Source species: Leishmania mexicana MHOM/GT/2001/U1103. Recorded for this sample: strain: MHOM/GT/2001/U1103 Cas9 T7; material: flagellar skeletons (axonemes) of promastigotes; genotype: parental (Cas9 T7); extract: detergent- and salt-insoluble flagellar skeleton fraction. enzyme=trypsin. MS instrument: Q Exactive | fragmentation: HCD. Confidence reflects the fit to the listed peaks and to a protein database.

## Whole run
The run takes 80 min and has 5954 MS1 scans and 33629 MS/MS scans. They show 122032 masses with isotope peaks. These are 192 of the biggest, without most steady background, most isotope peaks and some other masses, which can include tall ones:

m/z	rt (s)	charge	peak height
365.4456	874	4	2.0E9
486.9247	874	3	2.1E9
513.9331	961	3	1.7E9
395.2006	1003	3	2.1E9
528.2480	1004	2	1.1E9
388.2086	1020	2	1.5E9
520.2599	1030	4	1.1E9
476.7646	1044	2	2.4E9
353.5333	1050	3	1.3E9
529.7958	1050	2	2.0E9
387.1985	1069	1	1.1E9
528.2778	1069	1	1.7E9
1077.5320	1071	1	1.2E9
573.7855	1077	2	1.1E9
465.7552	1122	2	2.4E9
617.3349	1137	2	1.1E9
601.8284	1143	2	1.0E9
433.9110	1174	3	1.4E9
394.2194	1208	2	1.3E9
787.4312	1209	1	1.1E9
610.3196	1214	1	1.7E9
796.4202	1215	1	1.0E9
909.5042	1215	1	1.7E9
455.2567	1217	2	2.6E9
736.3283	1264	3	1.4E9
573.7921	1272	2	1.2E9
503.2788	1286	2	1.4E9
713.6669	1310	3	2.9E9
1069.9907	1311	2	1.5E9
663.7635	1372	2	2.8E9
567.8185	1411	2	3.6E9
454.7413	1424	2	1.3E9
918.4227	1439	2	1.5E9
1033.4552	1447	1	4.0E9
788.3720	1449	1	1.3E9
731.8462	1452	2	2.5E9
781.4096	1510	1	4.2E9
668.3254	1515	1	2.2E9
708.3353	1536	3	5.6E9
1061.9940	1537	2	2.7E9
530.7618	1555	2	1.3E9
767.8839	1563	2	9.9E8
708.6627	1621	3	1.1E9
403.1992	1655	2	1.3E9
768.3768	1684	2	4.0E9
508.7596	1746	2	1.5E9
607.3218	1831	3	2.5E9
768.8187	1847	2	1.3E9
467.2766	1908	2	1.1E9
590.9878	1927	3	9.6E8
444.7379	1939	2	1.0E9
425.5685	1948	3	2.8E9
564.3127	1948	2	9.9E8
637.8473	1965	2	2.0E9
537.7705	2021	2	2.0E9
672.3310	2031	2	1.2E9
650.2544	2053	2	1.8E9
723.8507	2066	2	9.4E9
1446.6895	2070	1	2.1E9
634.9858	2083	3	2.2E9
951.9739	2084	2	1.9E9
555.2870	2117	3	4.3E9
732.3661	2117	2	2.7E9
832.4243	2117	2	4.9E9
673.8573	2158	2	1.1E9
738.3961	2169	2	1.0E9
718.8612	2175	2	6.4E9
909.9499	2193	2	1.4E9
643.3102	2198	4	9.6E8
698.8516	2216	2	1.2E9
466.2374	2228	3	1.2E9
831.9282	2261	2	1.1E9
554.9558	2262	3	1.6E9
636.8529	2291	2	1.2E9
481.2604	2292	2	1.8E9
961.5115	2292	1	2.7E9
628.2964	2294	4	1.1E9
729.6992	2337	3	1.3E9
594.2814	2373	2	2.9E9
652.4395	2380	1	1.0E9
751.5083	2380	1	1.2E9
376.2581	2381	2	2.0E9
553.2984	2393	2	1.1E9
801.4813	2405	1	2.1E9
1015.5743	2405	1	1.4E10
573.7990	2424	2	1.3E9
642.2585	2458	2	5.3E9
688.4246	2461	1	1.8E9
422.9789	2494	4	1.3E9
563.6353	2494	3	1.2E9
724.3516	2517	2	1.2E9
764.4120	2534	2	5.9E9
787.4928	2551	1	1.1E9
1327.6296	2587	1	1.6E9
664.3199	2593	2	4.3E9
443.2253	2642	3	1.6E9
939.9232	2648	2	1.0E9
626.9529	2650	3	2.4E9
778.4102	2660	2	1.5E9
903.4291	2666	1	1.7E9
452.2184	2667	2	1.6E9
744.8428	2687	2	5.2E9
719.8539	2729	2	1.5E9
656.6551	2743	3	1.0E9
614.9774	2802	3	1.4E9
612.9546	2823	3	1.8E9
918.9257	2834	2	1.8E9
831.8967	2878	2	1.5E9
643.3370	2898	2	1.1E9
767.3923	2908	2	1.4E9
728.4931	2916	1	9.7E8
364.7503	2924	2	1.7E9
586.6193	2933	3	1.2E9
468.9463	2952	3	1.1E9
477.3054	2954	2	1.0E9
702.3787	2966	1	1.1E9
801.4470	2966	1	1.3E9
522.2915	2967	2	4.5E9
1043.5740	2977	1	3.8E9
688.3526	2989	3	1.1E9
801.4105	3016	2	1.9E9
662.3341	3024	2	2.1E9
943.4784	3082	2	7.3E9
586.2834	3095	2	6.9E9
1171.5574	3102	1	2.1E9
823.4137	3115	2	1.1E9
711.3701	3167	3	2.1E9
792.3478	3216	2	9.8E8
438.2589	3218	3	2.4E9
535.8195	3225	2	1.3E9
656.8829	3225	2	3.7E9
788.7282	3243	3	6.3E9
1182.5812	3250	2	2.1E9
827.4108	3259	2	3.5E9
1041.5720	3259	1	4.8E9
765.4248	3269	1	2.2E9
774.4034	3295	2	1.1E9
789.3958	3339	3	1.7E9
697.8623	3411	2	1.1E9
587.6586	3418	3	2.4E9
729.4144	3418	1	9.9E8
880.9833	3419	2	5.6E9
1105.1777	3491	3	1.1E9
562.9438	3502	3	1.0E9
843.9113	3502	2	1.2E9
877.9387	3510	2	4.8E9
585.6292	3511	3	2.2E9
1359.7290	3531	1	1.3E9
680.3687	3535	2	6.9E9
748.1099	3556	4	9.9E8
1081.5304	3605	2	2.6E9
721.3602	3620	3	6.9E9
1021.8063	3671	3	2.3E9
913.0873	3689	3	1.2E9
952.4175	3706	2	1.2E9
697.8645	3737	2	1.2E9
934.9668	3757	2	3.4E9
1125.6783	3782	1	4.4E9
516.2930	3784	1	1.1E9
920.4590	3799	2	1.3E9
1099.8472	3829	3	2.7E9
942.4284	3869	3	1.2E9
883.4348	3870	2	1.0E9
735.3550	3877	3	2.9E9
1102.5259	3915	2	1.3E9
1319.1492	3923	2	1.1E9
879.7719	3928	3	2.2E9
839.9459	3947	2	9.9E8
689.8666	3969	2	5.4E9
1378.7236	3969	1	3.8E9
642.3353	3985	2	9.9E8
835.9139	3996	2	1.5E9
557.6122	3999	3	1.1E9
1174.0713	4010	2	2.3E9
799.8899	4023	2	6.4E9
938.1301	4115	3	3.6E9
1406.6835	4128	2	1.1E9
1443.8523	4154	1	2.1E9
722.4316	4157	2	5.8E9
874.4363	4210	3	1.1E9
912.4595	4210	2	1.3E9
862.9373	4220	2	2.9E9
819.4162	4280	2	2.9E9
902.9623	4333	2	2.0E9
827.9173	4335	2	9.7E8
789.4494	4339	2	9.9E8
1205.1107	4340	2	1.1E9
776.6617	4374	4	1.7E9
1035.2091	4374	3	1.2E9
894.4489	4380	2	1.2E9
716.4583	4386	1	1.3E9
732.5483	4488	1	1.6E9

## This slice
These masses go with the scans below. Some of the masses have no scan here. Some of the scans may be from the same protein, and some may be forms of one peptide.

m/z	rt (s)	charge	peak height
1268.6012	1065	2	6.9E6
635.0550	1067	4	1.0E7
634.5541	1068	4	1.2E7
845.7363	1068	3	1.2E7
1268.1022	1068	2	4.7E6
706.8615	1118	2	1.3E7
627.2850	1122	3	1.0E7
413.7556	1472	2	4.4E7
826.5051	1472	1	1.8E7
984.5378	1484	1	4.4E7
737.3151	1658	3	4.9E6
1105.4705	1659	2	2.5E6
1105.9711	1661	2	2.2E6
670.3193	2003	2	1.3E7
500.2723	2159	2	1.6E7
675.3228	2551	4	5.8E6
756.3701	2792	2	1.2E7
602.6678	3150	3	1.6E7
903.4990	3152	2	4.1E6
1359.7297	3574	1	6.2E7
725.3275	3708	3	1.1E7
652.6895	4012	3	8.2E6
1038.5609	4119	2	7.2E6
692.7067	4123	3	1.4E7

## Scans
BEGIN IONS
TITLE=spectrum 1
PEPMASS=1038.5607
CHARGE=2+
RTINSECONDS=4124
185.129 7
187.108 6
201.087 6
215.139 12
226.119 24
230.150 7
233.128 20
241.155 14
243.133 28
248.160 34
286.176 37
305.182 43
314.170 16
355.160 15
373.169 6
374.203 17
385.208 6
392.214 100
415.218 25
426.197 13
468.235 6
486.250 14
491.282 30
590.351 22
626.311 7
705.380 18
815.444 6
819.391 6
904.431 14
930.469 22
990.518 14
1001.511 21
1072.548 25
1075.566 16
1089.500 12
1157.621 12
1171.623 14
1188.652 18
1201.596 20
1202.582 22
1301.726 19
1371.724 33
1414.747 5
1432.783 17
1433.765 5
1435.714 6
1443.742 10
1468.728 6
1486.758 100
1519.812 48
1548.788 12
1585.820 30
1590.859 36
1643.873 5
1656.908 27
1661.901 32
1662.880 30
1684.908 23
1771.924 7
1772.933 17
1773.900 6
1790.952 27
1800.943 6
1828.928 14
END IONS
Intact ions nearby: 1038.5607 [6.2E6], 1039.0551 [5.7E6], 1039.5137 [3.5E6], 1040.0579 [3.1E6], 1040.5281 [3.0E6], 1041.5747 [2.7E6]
Proposed sequence: TAIEAASMILRVDDVVSGTK - 90%
Fragment ions: b14+ = 1486.758, y4+ = 392.214, y14+ = 1519.812, y3+ = 305.182, b3+ = 286.176, y15+ = 1590.859, y2+ = 248.160, b13+ = 1371.724, y16+ = 1661.901, y5+ = 491.282, b15+ = 1585.820, int. IE = 243.133, a16+ = 1656.908, y17+ = 1790.952, b4+ = 415.218, b16+ = 1684.908, y6+ = 590.351, y12+ = 1301.726, y11+ = 1188.652, y7+ = 705.380, y17-H2O+ = 1772.933, y13+ = 1432.783, y4-H2O+ = 374.203, int. AIE = 314.170, y10+ = 1075.566, b5+ = 486.250, b18+ = 1828.928, y11-NH3+ = 1171.623, b11+ = 1157.621, int. IE-CO = 215.139, int. AI = 185.129, b17+ = 1771.924, y2-H2O+ = 230.150, b7-H2O+ = 626.311, a18+ = 1800.943, b14-H2O+ = 1468.728, int. VS = 187.108, y17-NH3+ = 1773.900, int. EA = 201.087, int. AIEA = 385.208, y16-H2O+ = 1643.873, y13-H2O+ = 1414.747

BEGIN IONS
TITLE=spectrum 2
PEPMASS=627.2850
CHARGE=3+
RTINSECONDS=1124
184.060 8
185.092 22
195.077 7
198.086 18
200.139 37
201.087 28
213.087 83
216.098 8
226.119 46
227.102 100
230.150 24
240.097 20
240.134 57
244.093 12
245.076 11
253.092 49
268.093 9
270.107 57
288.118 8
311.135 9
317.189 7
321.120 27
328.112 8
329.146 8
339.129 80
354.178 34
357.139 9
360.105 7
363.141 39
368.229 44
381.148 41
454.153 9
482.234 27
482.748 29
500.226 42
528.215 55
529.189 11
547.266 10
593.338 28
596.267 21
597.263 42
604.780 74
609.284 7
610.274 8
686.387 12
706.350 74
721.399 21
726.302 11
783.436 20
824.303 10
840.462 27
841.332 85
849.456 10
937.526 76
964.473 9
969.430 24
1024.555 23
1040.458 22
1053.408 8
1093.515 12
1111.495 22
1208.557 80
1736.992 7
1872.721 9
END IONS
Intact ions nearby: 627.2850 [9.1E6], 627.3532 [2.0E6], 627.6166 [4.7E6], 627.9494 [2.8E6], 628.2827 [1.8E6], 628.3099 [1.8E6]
Proposed sequence: PAAKPQQQDEDPDGSAEP - 90%
Fragment ions: y2-H2O+ = 227.102, b11+ = 1208.557, b11++ = 604.780, int. PDG = 270.107, b3+ = 240.134, b4+ = 368.229, int. PQQQD = 597.263, int. PQQ = 354.178, b9++ = 482.748, b6+ = 593.338, int. PQQQ = 482.234, b11-NH3++ = 596.267, b7+ = 721.399, int. GSA-H2O = 198.086, b10+ = 1093.515, int. PQQQDE = 726.302, b8+ = 849.456, b10++ = 547.266, int. PDGS = 357.139, b9+ = 964.473, int. SAE = 288.118, int. DPD = 328.112, int. GSA = 216.098, int. DED = 360.105

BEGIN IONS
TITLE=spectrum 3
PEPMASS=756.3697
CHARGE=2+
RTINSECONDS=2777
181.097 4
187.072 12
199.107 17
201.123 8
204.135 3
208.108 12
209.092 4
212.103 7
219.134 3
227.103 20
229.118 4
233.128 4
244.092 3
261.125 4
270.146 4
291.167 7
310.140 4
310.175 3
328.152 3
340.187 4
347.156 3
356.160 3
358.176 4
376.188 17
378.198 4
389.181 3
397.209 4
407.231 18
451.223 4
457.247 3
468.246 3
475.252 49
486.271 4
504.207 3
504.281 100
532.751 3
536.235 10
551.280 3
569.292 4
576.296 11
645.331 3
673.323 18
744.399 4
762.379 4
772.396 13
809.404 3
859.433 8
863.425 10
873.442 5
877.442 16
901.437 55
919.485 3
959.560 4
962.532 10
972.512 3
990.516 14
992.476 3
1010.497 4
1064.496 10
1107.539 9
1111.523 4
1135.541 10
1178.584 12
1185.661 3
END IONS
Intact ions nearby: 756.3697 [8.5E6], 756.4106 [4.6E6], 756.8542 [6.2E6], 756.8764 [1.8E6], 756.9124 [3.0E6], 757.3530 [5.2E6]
Proposed sequence: RSEAASAVEYAASTV - 90%
Fragment ions: b9+ = 901.437, b7+ = 673.323, b8+ = 772.396, b11+ = 1135.541, b10+ = 1064.496, a11+ = 1107.539, y2-H2O+ = 201.123, a9+ = 873.442, a8+ = 744.399, b9++ = 451.223, y2+ = 219.134, a7+ = 645.331, b3-NH3+ = 356.160, b10++ = 532.751

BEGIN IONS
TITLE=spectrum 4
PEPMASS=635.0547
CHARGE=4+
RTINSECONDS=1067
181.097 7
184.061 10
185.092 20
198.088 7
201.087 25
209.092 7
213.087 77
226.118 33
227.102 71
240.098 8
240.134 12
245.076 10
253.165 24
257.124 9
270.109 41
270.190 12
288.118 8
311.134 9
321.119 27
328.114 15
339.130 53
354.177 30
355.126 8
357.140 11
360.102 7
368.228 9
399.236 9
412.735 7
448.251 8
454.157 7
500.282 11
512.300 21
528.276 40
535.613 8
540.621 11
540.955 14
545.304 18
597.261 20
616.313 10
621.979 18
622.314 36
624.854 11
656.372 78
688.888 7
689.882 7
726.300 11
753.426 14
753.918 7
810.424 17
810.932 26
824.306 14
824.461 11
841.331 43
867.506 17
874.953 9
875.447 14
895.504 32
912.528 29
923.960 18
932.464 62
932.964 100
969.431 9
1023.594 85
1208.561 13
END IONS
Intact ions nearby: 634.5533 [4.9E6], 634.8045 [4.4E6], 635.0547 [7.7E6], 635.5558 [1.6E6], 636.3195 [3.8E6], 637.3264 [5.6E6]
Proposed sequence: LREEKPAAKPQQQDEDPDGSAEP picked at isotope +2 - 98%
Fragment ions: b16++ iso1 = 932.964, b9+ = 1023.594, b5+ = 656.372, y2-H2O+ = 227.102, b16++ = 932.464, int. PDG = 270.109, b4+ = 528.276, b16+++ iso1 = 622.314, b8+ = 895.504, int. PQQ = 354.177, b14++ iso1 = 810.932, b2-NH3+ = 253.165, b9++ = 512.300, int. PQQQD = 597.261, b16+++ = 621.979, b16-NH3++ = 923.960, b14++ = 810.424, a8+ = 867.506, int. DPD = 328.114, b6+ = 753.426, b14+++ iso1 = 540.955, b15++ iso1 = 875.447, b2+ = 270.190, int. PAA = 240.134, int. PDGS = 357.140, b11++ = 624.854, a4+ = 500.282, b14+++ = 540.621, int. PQQQDE = 726.300, b7+ = 824.461, b15++ = 874.953, int. KPAA = 368.228, b3+ = 399.236, b8++ = 448.251, int. SAE = 288.118, int. DED = 360.102, b12++ = 688.888, b7++ = 412.735

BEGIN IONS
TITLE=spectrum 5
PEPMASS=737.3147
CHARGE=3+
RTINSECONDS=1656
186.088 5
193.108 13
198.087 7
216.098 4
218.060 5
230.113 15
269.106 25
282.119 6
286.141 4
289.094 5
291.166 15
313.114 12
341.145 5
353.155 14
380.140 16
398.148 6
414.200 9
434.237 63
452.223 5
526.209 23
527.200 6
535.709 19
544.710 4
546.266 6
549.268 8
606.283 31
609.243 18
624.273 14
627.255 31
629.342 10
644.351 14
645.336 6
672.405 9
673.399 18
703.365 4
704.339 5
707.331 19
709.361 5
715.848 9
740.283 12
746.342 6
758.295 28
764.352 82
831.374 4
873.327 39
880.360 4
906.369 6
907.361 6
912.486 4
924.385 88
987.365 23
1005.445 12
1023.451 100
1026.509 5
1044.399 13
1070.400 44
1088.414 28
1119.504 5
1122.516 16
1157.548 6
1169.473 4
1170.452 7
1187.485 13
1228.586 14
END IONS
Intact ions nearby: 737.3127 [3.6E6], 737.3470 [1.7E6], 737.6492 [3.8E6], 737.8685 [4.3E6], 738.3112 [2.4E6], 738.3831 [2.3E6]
Proposed sequence: HMEQTMDNTVVC[Carbamidomethyl]GTGDTSAR - 99%
Fragment ions: y10+ = 1023.451, y9+ = 924.385, y8+ = 764.352, y4+ = 434.237, b9-H2O+ = 1070.400, b7+ = 873.327, y6+ = 606.283, b5+ = 627.255, b6+ = 758.295, b9+ = 1088.414, b2+ = 269.106, b8+ = 987.365, b4+ = 526.209, y7+ = 707.331, b9-H2O++ = 535.709, b5-H2O+ = 609.243, b3-H2O+ = 380.140, y11+ = 1122.516, int. QT = 230.113, b10+ = 1187.485, y10-H2O+ = 1005.445, b6-H2O+ = 740.283, b10-NH3+ = 1170.452, int. NT-H2O = 198.087, y9-H2O+ = 906.369, y9-NH3+ = 907.361, b3+ = 398.148, y8-H2O+ = 746.342, int. C[Carbamidomethyl]G = 218.060, int. NT = 216.098, b10-H2O+ = 1169.473, b9++ = 544.710

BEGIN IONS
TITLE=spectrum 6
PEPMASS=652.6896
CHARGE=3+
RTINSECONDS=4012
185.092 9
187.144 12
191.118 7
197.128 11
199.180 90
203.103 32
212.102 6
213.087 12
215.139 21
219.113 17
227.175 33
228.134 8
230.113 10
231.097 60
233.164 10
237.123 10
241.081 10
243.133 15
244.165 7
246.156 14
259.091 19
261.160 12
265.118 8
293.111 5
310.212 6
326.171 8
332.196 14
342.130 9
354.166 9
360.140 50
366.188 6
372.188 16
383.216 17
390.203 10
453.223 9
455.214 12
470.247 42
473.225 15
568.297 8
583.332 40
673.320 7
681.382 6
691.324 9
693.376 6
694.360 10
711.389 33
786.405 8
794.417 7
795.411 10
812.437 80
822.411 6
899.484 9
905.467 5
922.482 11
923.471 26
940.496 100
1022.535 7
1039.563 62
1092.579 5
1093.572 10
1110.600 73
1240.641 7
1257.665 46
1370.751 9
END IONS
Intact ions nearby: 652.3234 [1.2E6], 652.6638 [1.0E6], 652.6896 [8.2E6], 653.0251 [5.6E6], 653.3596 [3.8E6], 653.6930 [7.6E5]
Proposed sequence: LLTEELFAVQTQLSHAR - 99%
Fragment ions: y8+ = 940.496, a2+ = 199.180, y7+ = 812.437, y10+ = 1110.600, y9+ = 1039.563, int. TE = 231.097, int. TEE = 360.140, y11+ = 1257.665, y4+ = 470.247, y5+ = 583.332, y6+ = 711.389, b2+ = 227.175, int. TE-CO = 203.103, y8-NH3+ = 923.471, int. LT = 215.139, int. EE = 259.091, int. FA = 219.113, y3+ = 383.216, int. LTEE = 473.225, int. EL = 243.133, int. LFA = 332.196, y2+ = 246.156, int. TE-H2O = 213.087, int. LT-CO = 187.144, int. LF = 261.160, y8-H2O+ = 922.482, int. LT-H2O = 197.128, y10-NH3+ = 1093.572, int. ELF = 390.203, int. LF-CO = 233.164, y6-NH3+ = 694.360, y7-NH3+ = 795.411, int. EE-H2O = 241.081, int. QT = 230.113, b8-H2O+ = 899.484, y12+ = 1370.751, y4-NH3+ = 453.223, int. TEE-H2O = 342.130, int. VQ = 228.134, b5-H2O+ = 568.297, y11-NH3+ = 1240.641, y9-NH3+ = 1022.535, int. FA-CO = 191.118, y6-H2O+ = 693.376, b3-H2O+ = 310.212, b6-H2O+ = 681.382, int. QT-H2O = 212.102, y3-NH3+ = 366.188

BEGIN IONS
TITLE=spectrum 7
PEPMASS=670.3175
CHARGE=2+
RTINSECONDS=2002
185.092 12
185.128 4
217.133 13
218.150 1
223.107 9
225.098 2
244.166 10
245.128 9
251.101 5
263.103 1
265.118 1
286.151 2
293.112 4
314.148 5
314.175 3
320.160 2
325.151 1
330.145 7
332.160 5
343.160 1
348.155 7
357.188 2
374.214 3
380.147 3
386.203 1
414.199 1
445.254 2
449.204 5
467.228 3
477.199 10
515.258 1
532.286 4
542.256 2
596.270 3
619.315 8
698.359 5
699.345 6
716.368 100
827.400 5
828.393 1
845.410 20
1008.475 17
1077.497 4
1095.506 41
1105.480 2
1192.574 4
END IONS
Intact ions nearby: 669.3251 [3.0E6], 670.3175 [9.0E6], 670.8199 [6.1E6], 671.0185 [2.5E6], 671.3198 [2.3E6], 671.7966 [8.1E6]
Proposed sequence: FPSYEPSSAAQR - 99%
Fragment ions: y7+ = 716.368, y10+ = 1095.506, y8+ = 845.410, y9+ = 1008.475, a2+ = 217.133, int. PS = 185.092, int. PSYE = 477.199, b2+ = 245.128, int. SY-CO = 223.107, y6+ = 619.315, int. PSY-H2O = 330.145, int. PSY = 348.155, y7-NH3+ = 699.345, int. SY = 251.101, y8-H2O+ = 827.400, b3+ = 332.160, y7-H2O+ = 698.359, b3-H2O+ = 314.148, y10-H2O+ = 1077.497, y5+ = 532.286, int. YE = 293.112, int. SYE = 380.147, y3+ = 374.214, int. PSSAAQ = 542.256, y2-NH3+ = 286.151, y4+ = 445.254, y3-NH3+ = 357.188, int. YE-CO = 265.118, y5-NH3+ = 515.258, int. PSSA = 343.160, int. PSSAA = 414.199

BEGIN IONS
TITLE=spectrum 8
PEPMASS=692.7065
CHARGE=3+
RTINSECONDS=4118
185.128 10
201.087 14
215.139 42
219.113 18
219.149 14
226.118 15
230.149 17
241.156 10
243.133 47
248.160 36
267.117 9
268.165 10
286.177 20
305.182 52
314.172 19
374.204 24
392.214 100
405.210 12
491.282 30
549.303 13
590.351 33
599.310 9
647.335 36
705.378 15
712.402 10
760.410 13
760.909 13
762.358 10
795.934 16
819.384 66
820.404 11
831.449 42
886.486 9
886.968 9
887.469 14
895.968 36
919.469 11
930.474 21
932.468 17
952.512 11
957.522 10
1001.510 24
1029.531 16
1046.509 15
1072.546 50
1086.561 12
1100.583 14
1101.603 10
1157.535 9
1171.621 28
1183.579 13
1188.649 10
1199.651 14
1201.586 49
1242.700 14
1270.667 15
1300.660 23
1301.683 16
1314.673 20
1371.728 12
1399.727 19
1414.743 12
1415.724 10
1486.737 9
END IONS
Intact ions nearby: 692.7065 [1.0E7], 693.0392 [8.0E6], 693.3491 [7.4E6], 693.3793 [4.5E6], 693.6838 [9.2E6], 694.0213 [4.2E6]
The same neutral mass as scan 1, in a different charge state and at about the same time. Recurring here: scan 1's b13+, y2+, y3+, y4+, y5+, y6+, y7+ and y11+.
Proposed sequence: TAIEAASMILRVDDVVSGTK - 99%
Fragment ions: y4+ = 392.214, y3+ = 305.182, int. IE = 243.133, y16++ = 831.449, int. IE-CO = 215.139, y2+ = 248.160, y17++ = 895.968, y6+ = 590.351, y5+ = 491.282, y11-NH3+ = 1171.621, y4-H2O+ = 374.204, b3+ = 286.177, int. AIE = 314.172, y2-H2O+ = 230.149, y15++ = 795.934, y7+ = 705.378, y17-H2O++ iso1 = 887.469, int. EA = 201.087, y14++ iso1 = 760.909, y14++ = 760.410, b13+ = 1371.728, y8+ = 820.404, y18++ = 952.512, y9+ = 919.469, int. AI = 185.128, b3-H2O+ = 268.165, y11+ = 1188.649, y17-H2O++ = 886.968

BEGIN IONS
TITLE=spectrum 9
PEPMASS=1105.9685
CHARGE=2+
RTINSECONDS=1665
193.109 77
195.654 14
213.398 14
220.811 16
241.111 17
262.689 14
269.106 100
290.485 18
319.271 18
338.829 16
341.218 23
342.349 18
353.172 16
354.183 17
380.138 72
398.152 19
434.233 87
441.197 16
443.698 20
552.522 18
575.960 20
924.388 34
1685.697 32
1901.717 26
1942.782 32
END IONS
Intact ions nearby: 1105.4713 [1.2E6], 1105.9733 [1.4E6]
Proposed sequence: HMEQTMDNTVVC[Carbamidomethyl]GTGDTSAR picked at isotope +1 - 55%
Fragment ions: b2+ = 269.106, y4+ = 434.233, b3-H2O+ = 380.138, y9+ = 924.388, b3+ = 398.152, a2+ = 241.111

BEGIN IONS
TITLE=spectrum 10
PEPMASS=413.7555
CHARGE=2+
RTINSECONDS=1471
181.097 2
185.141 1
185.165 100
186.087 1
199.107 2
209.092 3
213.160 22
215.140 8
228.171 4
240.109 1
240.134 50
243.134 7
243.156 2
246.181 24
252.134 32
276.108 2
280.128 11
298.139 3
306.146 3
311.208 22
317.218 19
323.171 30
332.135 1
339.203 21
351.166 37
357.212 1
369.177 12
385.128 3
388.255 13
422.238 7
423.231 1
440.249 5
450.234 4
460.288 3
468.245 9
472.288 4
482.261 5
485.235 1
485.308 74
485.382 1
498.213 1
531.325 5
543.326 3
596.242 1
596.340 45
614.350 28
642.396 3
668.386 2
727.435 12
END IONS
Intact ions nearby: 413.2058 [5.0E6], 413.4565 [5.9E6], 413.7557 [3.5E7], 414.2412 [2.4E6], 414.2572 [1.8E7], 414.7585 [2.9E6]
Proposed sequence: VIEPAAVK - 99%
Fragment ions: a2+ = 185.165, y5+ = 485.308, int. PAA = 240.134, y6-H2O+ = 596.340, y6+ = 614.350, y2+ = 246.181, b2+ = 213.160, int. PAAV = 339.203, y3+ = 317.218, y4+ = 388.255, int. EPAA = 369.177, y7+ = 727.435, int. EPA-H2O = 280.128, int. IE-CO = 215.140, int. IE = 243.134, y2-H2O+ = 228.171, int. EPA = 298.139, y5++ = 243.156

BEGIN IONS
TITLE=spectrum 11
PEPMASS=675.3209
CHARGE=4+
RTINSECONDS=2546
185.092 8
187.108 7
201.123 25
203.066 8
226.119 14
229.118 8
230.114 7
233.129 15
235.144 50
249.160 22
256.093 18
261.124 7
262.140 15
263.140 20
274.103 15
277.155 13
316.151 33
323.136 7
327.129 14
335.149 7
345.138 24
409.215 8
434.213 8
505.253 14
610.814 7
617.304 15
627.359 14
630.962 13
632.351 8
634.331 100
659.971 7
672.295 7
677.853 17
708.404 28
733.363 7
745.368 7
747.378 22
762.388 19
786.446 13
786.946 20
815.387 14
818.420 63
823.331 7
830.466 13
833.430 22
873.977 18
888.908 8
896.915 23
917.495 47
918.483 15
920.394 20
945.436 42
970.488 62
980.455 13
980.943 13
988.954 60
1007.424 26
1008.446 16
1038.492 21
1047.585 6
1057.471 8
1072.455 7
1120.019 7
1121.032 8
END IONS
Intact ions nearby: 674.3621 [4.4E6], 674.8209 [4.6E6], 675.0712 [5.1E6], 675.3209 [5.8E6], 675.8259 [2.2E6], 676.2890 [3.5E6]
Proposed sequence: AASDLYVSPYC[Carbamidomethyl]DRLDHAQPQAYR picked at isotope +2 - 99%
Fragment ions: y5+ = 634.331, y8+ = 970.488, y16++ = 988.954, y15++ = 945.436, int. SDL = 316.151, b4+ = 345.138, y14++ = 896.915, y7+ = 833.430, y17++ = 1038.492, y6+ = 762.388, int. ASD-H2O = 256.093, y11++ = 677.853, int. ASD = 274.103, y5-NH3+ = 617.304, y13++ = 815.387, b4-H2O+ = 327.129, y16-NH3++ = 980.455, int. HAQP = 434.213, y3+ = 409.215, y18++ = 1120.019, y6-NH3+ = 745.368, b3+ = 230.114

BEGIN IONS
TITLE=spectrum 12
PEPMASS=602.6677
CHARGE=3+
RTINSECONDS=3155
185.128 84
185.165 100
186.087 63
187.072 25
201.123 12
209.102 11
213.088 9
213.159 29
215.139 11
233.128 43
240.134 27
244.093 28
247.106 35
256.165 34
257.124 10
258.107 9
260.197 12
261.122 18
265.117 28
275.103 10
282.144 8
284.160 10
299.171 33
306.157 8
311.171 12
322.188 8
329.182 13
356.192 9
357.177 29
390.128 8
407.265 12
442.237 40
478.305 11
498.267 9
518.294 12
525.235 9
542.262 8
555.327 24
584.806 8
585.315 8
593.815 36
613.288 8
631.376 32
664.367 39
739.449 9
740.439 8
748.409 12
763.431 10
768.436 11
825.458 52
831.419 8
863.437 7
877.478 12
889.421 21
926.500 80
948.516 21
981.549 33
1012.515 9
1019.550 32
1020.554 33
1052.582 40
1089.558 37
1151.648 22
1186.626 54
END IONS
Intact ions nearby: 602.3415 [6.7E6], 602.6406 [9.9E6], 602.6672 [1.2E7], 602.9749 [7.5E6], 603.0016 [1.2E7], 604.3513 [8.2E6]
Proposed sequence: NALGEGIVAGGGAALLHASK - 99%
Fragment ions: b2+ = 186.087, b9+ = 825.458, y4+ = 442.237, y12+ = 1052.582, int. AAL = 256.165, b3+ = 299.171, y11+ = 981.549, int. LGEG = 357.177, int. GEG = 244.093, y5+ = 555.327, y13+ = 1151.648, int. GGAA = 257.124, y7+ = 739.449, b6-NH3+ = 525.235, b4+ = 356.192, b3-NH3+ = 282.144, int. LHA = 322.188, b6+ = 542.262
Probably mixed in: VIEYDPYTGHLTLER/3 at m/z 602.64, with b2+ = 213.159, y4+ = 518.294, y5+ = 631.376, y6+ = 768.436, y8+ = 926.500, y10+ = 1186.626

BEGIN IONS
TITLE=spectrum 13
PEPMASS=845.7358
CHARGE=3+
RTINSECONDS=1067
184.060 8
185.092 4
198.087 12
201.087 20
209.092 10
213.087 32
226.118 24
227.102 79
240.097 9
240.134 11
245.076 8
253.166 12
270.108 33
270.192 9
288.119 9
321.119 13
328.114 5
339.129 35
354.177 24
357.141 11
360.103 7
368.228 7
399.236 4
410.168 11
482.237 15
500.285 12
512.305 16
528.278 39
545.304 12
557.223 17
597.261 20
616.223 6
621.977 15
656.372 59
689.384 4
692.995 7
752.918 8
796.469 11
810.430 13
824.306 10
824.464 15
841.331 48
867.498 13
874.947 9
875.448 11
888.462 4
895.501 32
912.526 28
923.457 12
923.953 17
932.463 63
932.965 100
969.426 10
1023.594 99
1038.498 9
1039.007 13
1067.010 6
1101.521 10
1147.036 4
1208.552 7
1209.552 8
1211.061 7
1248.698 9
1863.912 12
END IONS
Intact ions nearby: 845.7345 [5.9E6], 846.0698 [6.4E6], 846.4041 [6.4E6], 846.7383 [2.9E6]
Compared with scan 2, the neutral mass is about 655.35 Da heavier. Moved by the same mass, divided by the ion's charge: that scan's b3+ to 895.501 (b8+ here), b4+ to 1023.594 (b9+ here), b6+ to 1248.698 (b11+ here), b9++ to 810.430 (b14++ here), b10++ to 874.947 (b15++ here).
Proposed sequence: LREEKPAAKPQQQDEDPDGSAEP - 99%
Fragment ions: b16++ iso1 = 932.965, b9+ = 1023.594, y2-H2O+ = 227.102, b16++ = 932.463, b5+ = 656.372, b4+ = 528.278, int. PDG = 270.108, int. DP = 213.087, b8+ = 895.501, int. PQ = 226.118, int. PQQ = 354.177, int. AE = 201.087, int. PQQQD = 597.261, y6-H2O+ = 557.223, b16-NH3++ = 923.953, b9++ = 512.305, int. PQQQ = 482.237, b7+ = 824.464, b14++ = 810.430, b18++ iso1 = 1039.007, b16-H2O++ = 923.457, b16+ = 1863.912, a4+ = 500.285, b2-NH3+ = 253.166, b15++ iso1 = 875.448, a7+ = 796.469, int. PAA = 240.134, int. PDGS = 357.141, b20-H2O++ = 1101.521, b2+ = 270.192, b18++ = 1038.498, b15++ = 874.947, b11+ = 1248.698, int. SAE = 288.119, int. DE = 245.076, b13++ = 752.918, int. DED = 360.103, int. KPAA = 368.228, b19++ = 1067.010, int. DPD = 328.114, int. DP-CO = 185.092, b3+ = 399.236

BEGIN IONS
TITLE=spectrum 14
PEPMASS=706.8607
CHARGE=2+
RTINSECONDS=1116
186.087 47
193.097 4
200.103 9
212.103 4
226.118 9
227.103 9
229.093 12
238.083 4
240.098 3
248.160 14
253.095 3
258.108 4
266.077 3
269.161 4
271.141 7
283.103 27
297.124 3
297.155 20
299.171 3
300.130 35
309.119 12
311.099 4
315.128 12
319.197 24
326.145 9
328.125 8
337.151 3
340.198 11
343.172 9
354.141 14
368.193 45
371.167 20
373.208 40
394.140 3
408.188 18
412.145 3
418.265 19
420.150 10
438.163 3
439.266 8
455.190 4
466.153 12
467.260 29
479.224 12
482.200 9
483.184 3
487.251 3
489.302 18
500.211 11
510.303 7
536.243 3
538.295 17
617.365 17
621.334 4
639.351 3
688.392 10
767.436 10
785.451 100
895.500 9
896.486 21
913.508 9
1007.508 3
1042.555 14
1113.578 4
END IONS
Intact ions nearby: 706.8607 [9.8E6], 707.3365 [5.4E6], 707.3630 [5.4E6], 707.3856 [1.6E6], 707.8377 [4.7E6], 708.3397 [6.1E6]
Proposed sequence: ANNAEQPAGAAVATK - 99%
Fragment ions: y9+ = 785.451, b2+ = 186.087, int. PAGAA = 368.193, b3+ = 300.130, int. PAGAAV = 467.260, b3-NH3+ = 283.103, y3+ = 319.197, y10-NH3+ = 896.486, int. QPA = 297.155, b4+ = 371.167, y4+ = 418.265, y5+ = 489.302, y7+ = 617.365, y11+ = 1042.555, y2+ = 248.160, b4-NH3+ = 354.141, int. NAE = 315.128, int. NN = 229.093, b5+ = 500.211, y9-H2O+ = 767.436, y8+ = 688.392, a4+ = 343.172, b5-H2O+ = 482.200, y10+ = 913.508, y10-H2O+ = 895.500, int. AGA = 200.103, int. QP = 226.118, int. AGAA = 271.141, int. EQ = 258.108, b5-NH3+ = 483.184, int. GAAV = 299.171, int. EQ-H2O = 240.098

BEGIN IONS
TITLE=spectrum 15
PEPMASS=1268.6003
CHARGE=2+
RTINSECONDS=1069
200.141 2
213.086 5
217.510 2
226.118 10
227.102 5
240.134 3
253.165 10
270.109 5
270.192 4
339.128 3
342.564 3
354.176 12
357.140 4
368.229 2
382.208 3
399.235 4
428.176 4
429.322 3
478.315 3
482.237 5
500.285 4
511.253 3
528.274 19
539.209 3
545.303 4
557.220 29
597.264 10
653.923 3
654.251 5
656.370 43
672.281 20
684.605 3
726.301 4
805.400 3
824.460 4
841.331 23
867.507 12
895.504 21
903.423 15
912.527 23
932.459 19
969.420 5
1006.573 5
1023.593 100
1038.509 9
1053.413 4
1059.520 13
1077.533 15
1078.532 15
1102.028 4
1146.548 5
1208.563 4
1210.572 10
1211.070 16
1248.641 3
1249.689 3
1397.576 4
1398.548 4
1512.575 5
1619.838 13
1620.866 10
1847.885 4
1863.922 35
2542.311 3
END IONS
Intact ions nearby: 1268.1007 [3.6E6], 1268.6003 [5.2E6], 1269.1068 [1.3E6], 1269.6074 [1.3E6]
Proposed sequence: LREEKPAAKPQQQDEDPDGSAEP picked at isotope +1 - 99%
Fragment ions: b9+ = 1023.593, b5+ = 656.370, b16+ = 1863.922, y6-H2O+ = 557.220, b8+ = 895.504, y7+ = 672.281, b16++ = 932.459, b4+ = 528.274, b22++ iso1 = 1211.070, b14+ = 1619.838, a8+ = 867.507, int. PQQ = 354.176, int. PQQQD = 597.264, b22++ = 1210.572, int. PQ = 226.118, b2-NH3+ = 253.165, b18++ = 1038.509, int. PQQQ = 482.237, int. PDG = 270.109, y2-H2O+ = 227.102, b9-NH3+ = 1006.573, int. DP = 213.086, int. PQQQDE = 726.301, b7+ = 824.460, a4+ = 500.285, b20-NH3++ = 1102.028, int. PDGS = 357.140, int. PDGSA = 428.176, b3+ = 399.235, b2+ = 270.192, y13-NH3+ = 1398.548, int. PAA = 240.134, b4-NH3+ = 511.253, b3-NH3+ = 382.208, int. KPAA = 368.229, int. AK = 200.141

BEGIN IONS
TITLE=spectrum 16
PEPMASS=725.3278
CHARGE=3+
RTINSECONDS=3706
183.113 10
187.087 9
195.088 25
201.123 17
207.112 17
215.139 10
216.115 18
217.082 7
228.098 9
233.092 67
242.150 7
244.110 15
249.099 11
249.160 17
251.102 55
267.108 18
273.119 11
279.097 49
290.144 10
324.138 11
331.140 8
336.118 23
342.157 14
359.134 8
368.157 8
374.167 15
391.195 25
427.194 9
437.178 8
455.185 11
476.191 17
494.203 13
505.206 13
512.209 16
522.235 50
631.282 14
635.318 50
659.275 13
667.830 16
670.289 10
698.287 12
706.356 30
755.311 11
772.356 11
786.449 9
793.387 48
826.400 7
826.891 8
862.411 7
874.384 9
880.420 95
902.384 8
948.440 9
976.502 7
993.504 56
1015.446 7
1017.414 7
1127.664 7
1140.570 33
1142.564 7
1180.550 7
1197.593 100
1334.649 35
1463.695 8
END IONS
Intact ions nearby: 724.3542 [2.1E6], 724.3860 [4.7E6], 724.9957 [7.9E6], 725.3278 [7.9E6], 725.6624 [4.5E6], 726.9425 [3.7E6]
Proposed sequence: YDGWSTEHGFLSSALMTDR picked at isotope +1 - 99%
Fragment ions: y11+ = 1197.593, y8+ = 880.420, y9+ = 993.504, a2+ = 251.102, y5+ = 635.318, y4+ = 522.235, b2+ = 279.097, y7+ = 793.387, y12+ = 1334.649, y10+ = 1140.570, y6+ = 706.356, int. HG = 195.088, y3+ = 391.195, b3+ = 336.118, int. EH = 267.108, int. GW-CO = 216.115, int. LS = 201.123, y12++ = 667.830, y3-NH3+ = 374.167, int. GW = 244.110, int. HGF = 342.157, y4-NH3+ = 505.206, int. EH-H2O = 249.099, y2-NH3+ = 273.119, int. LS-H2O = 183.113, y2+ = 290.144, y13+ = 1463.695, int. DGW = 359.134, int. GWS = 331.140, int. TEH = 368.157, y8-H2O+ = 862.411, int. TD = 217.082

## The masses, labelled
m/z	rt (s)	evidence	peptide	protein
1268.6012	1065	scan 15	LREEKPAAKPQQQDEDPDGSAEP picked at isotope +1	T-complex protein 1 subunit gamma (E9AWE0)
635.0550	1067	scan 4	LREEKPAAKPQQQDEDPDGSAEP picked at isotope +2	T-complex protein 1 subunit gamma (E9AWE0)
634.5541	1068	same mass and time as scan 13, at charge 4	LREEKPAAKPQQQDEDPDGSAEP	T-complex protein 1 subunit gamma (E9AWE0)
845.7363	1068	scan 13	LREEKPAAKPQQQDEDPDGSAEP	T-complex protein 1 subunit gamma (E9AWE0)
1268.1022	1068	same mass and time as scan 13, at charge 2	LREEKPAAKPQQQDEDPDGSAEP	T-complex protein 1 subunit gamma (E9AWE0)
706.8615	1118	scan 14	ANNAEQPAGAAVATK	Uncharacterized protein (E9AS68)
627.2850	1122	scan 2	PAAKPQQQDEDPDGSAEP	T-complex protein 1 subunit gamma (E9AWE0)
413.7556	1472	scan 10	VIEPAAVK	T-complex protein 1 subunit gamma (E9AWE0)
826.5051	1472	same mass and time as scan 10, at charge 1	VIEPAAVK	T-complex protein 1 subunit gamma (E9AWE0)
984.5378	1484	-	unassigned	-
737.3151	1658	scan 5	HMEQTMDNTVVC[Carbamidomethyl]GTGDTSAR	Chaperonin HSP60, mitochondrial (E9B155)
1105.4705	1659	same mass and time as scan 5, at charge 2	HMEQTMDNTVVC[Carbamidomethyl]GTGDTSAR	Chaperonin HSP60, mitochondrial (E9B155)
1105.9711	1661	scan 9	HMEQTMDNTVVC[Carbamidomethyl]GTGDTSAR picked at isotope +1 (uncertain)	Chaperonin HSP60, mitochondrial (E9B155), if the peptide is right
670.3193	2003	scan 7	FPSYEPSSAAQR	Archaic translocase of outer membrane 12 kDa subunit (E9ANA4)
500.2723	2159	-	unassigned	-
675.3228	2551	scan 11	AASDLYVSPYC[Carbamidomethyl]DRLDHAQPQAYR picked at isotope +2	Uncharacterized protein (E9AS68)
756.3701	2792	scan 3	RSEAASAVEYAASTV	Archaic translocase of outer membrane 12 kDa subunit (E9ANA4)
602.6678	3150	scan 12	NALGEGIVAGGGAALLHASK	Chaperonin HSP60, mitochondrial (E9B155)
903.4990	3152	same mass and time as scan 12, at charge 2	NALGEGIVAGGGAALLHASK	Chaperonin HSP60, mitochondrial (E9B155)
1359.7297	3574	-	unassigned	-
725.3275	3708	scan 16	YDGWSTEHGFLSSALMTDR picked at isotope +1	Chaperonin HSP60, mitochondrial (E9B155)
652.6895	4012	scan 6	LLTEELFAVQTQLSHAR	Uncharacterized protein (E9AS68)
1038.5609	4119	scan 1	TAIEAASMILRVDDVVSGTK	T-complex protein 1 subunit gamma (E9AWE0)
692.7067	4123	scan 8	TAIEAASMILRVDDVVSGTK	T-complex protein 1 subunit gamma (E9AWE0)

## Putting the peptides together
- Scans 1, 2, 4, 8, 10, 13 and 15: 4 peptides of T-complex protein 1 subunit gamma (LMXM_23_1220, E9AWE0). These scans cover residues 496-503 and 509-551 of its 551 residues.
- Scans 3 and 7: 2 peptides of Archaic translocase of outer membrane 12 kDa subunit (LMXM_10_0945, E9ANA4). These scans cover residues 80-91 and 93-107 of its 107 residues.
- Scans 5, 12 and 16: 3 peptides of Chaperonin HSP60, mitochondrial (LMXM_29_2820, E9B155). These scans cover residues 198-216, 326-345 and 405-424 of its 538 residues. Scan 9 may belong here too.
- Scans 6, 11 and 14: 3 peptides of Uncharacterized protein (LMXM_19_1170, E9AS68). These scans cover residues 538-554, 662-676 and 902-924 of its 998 residues.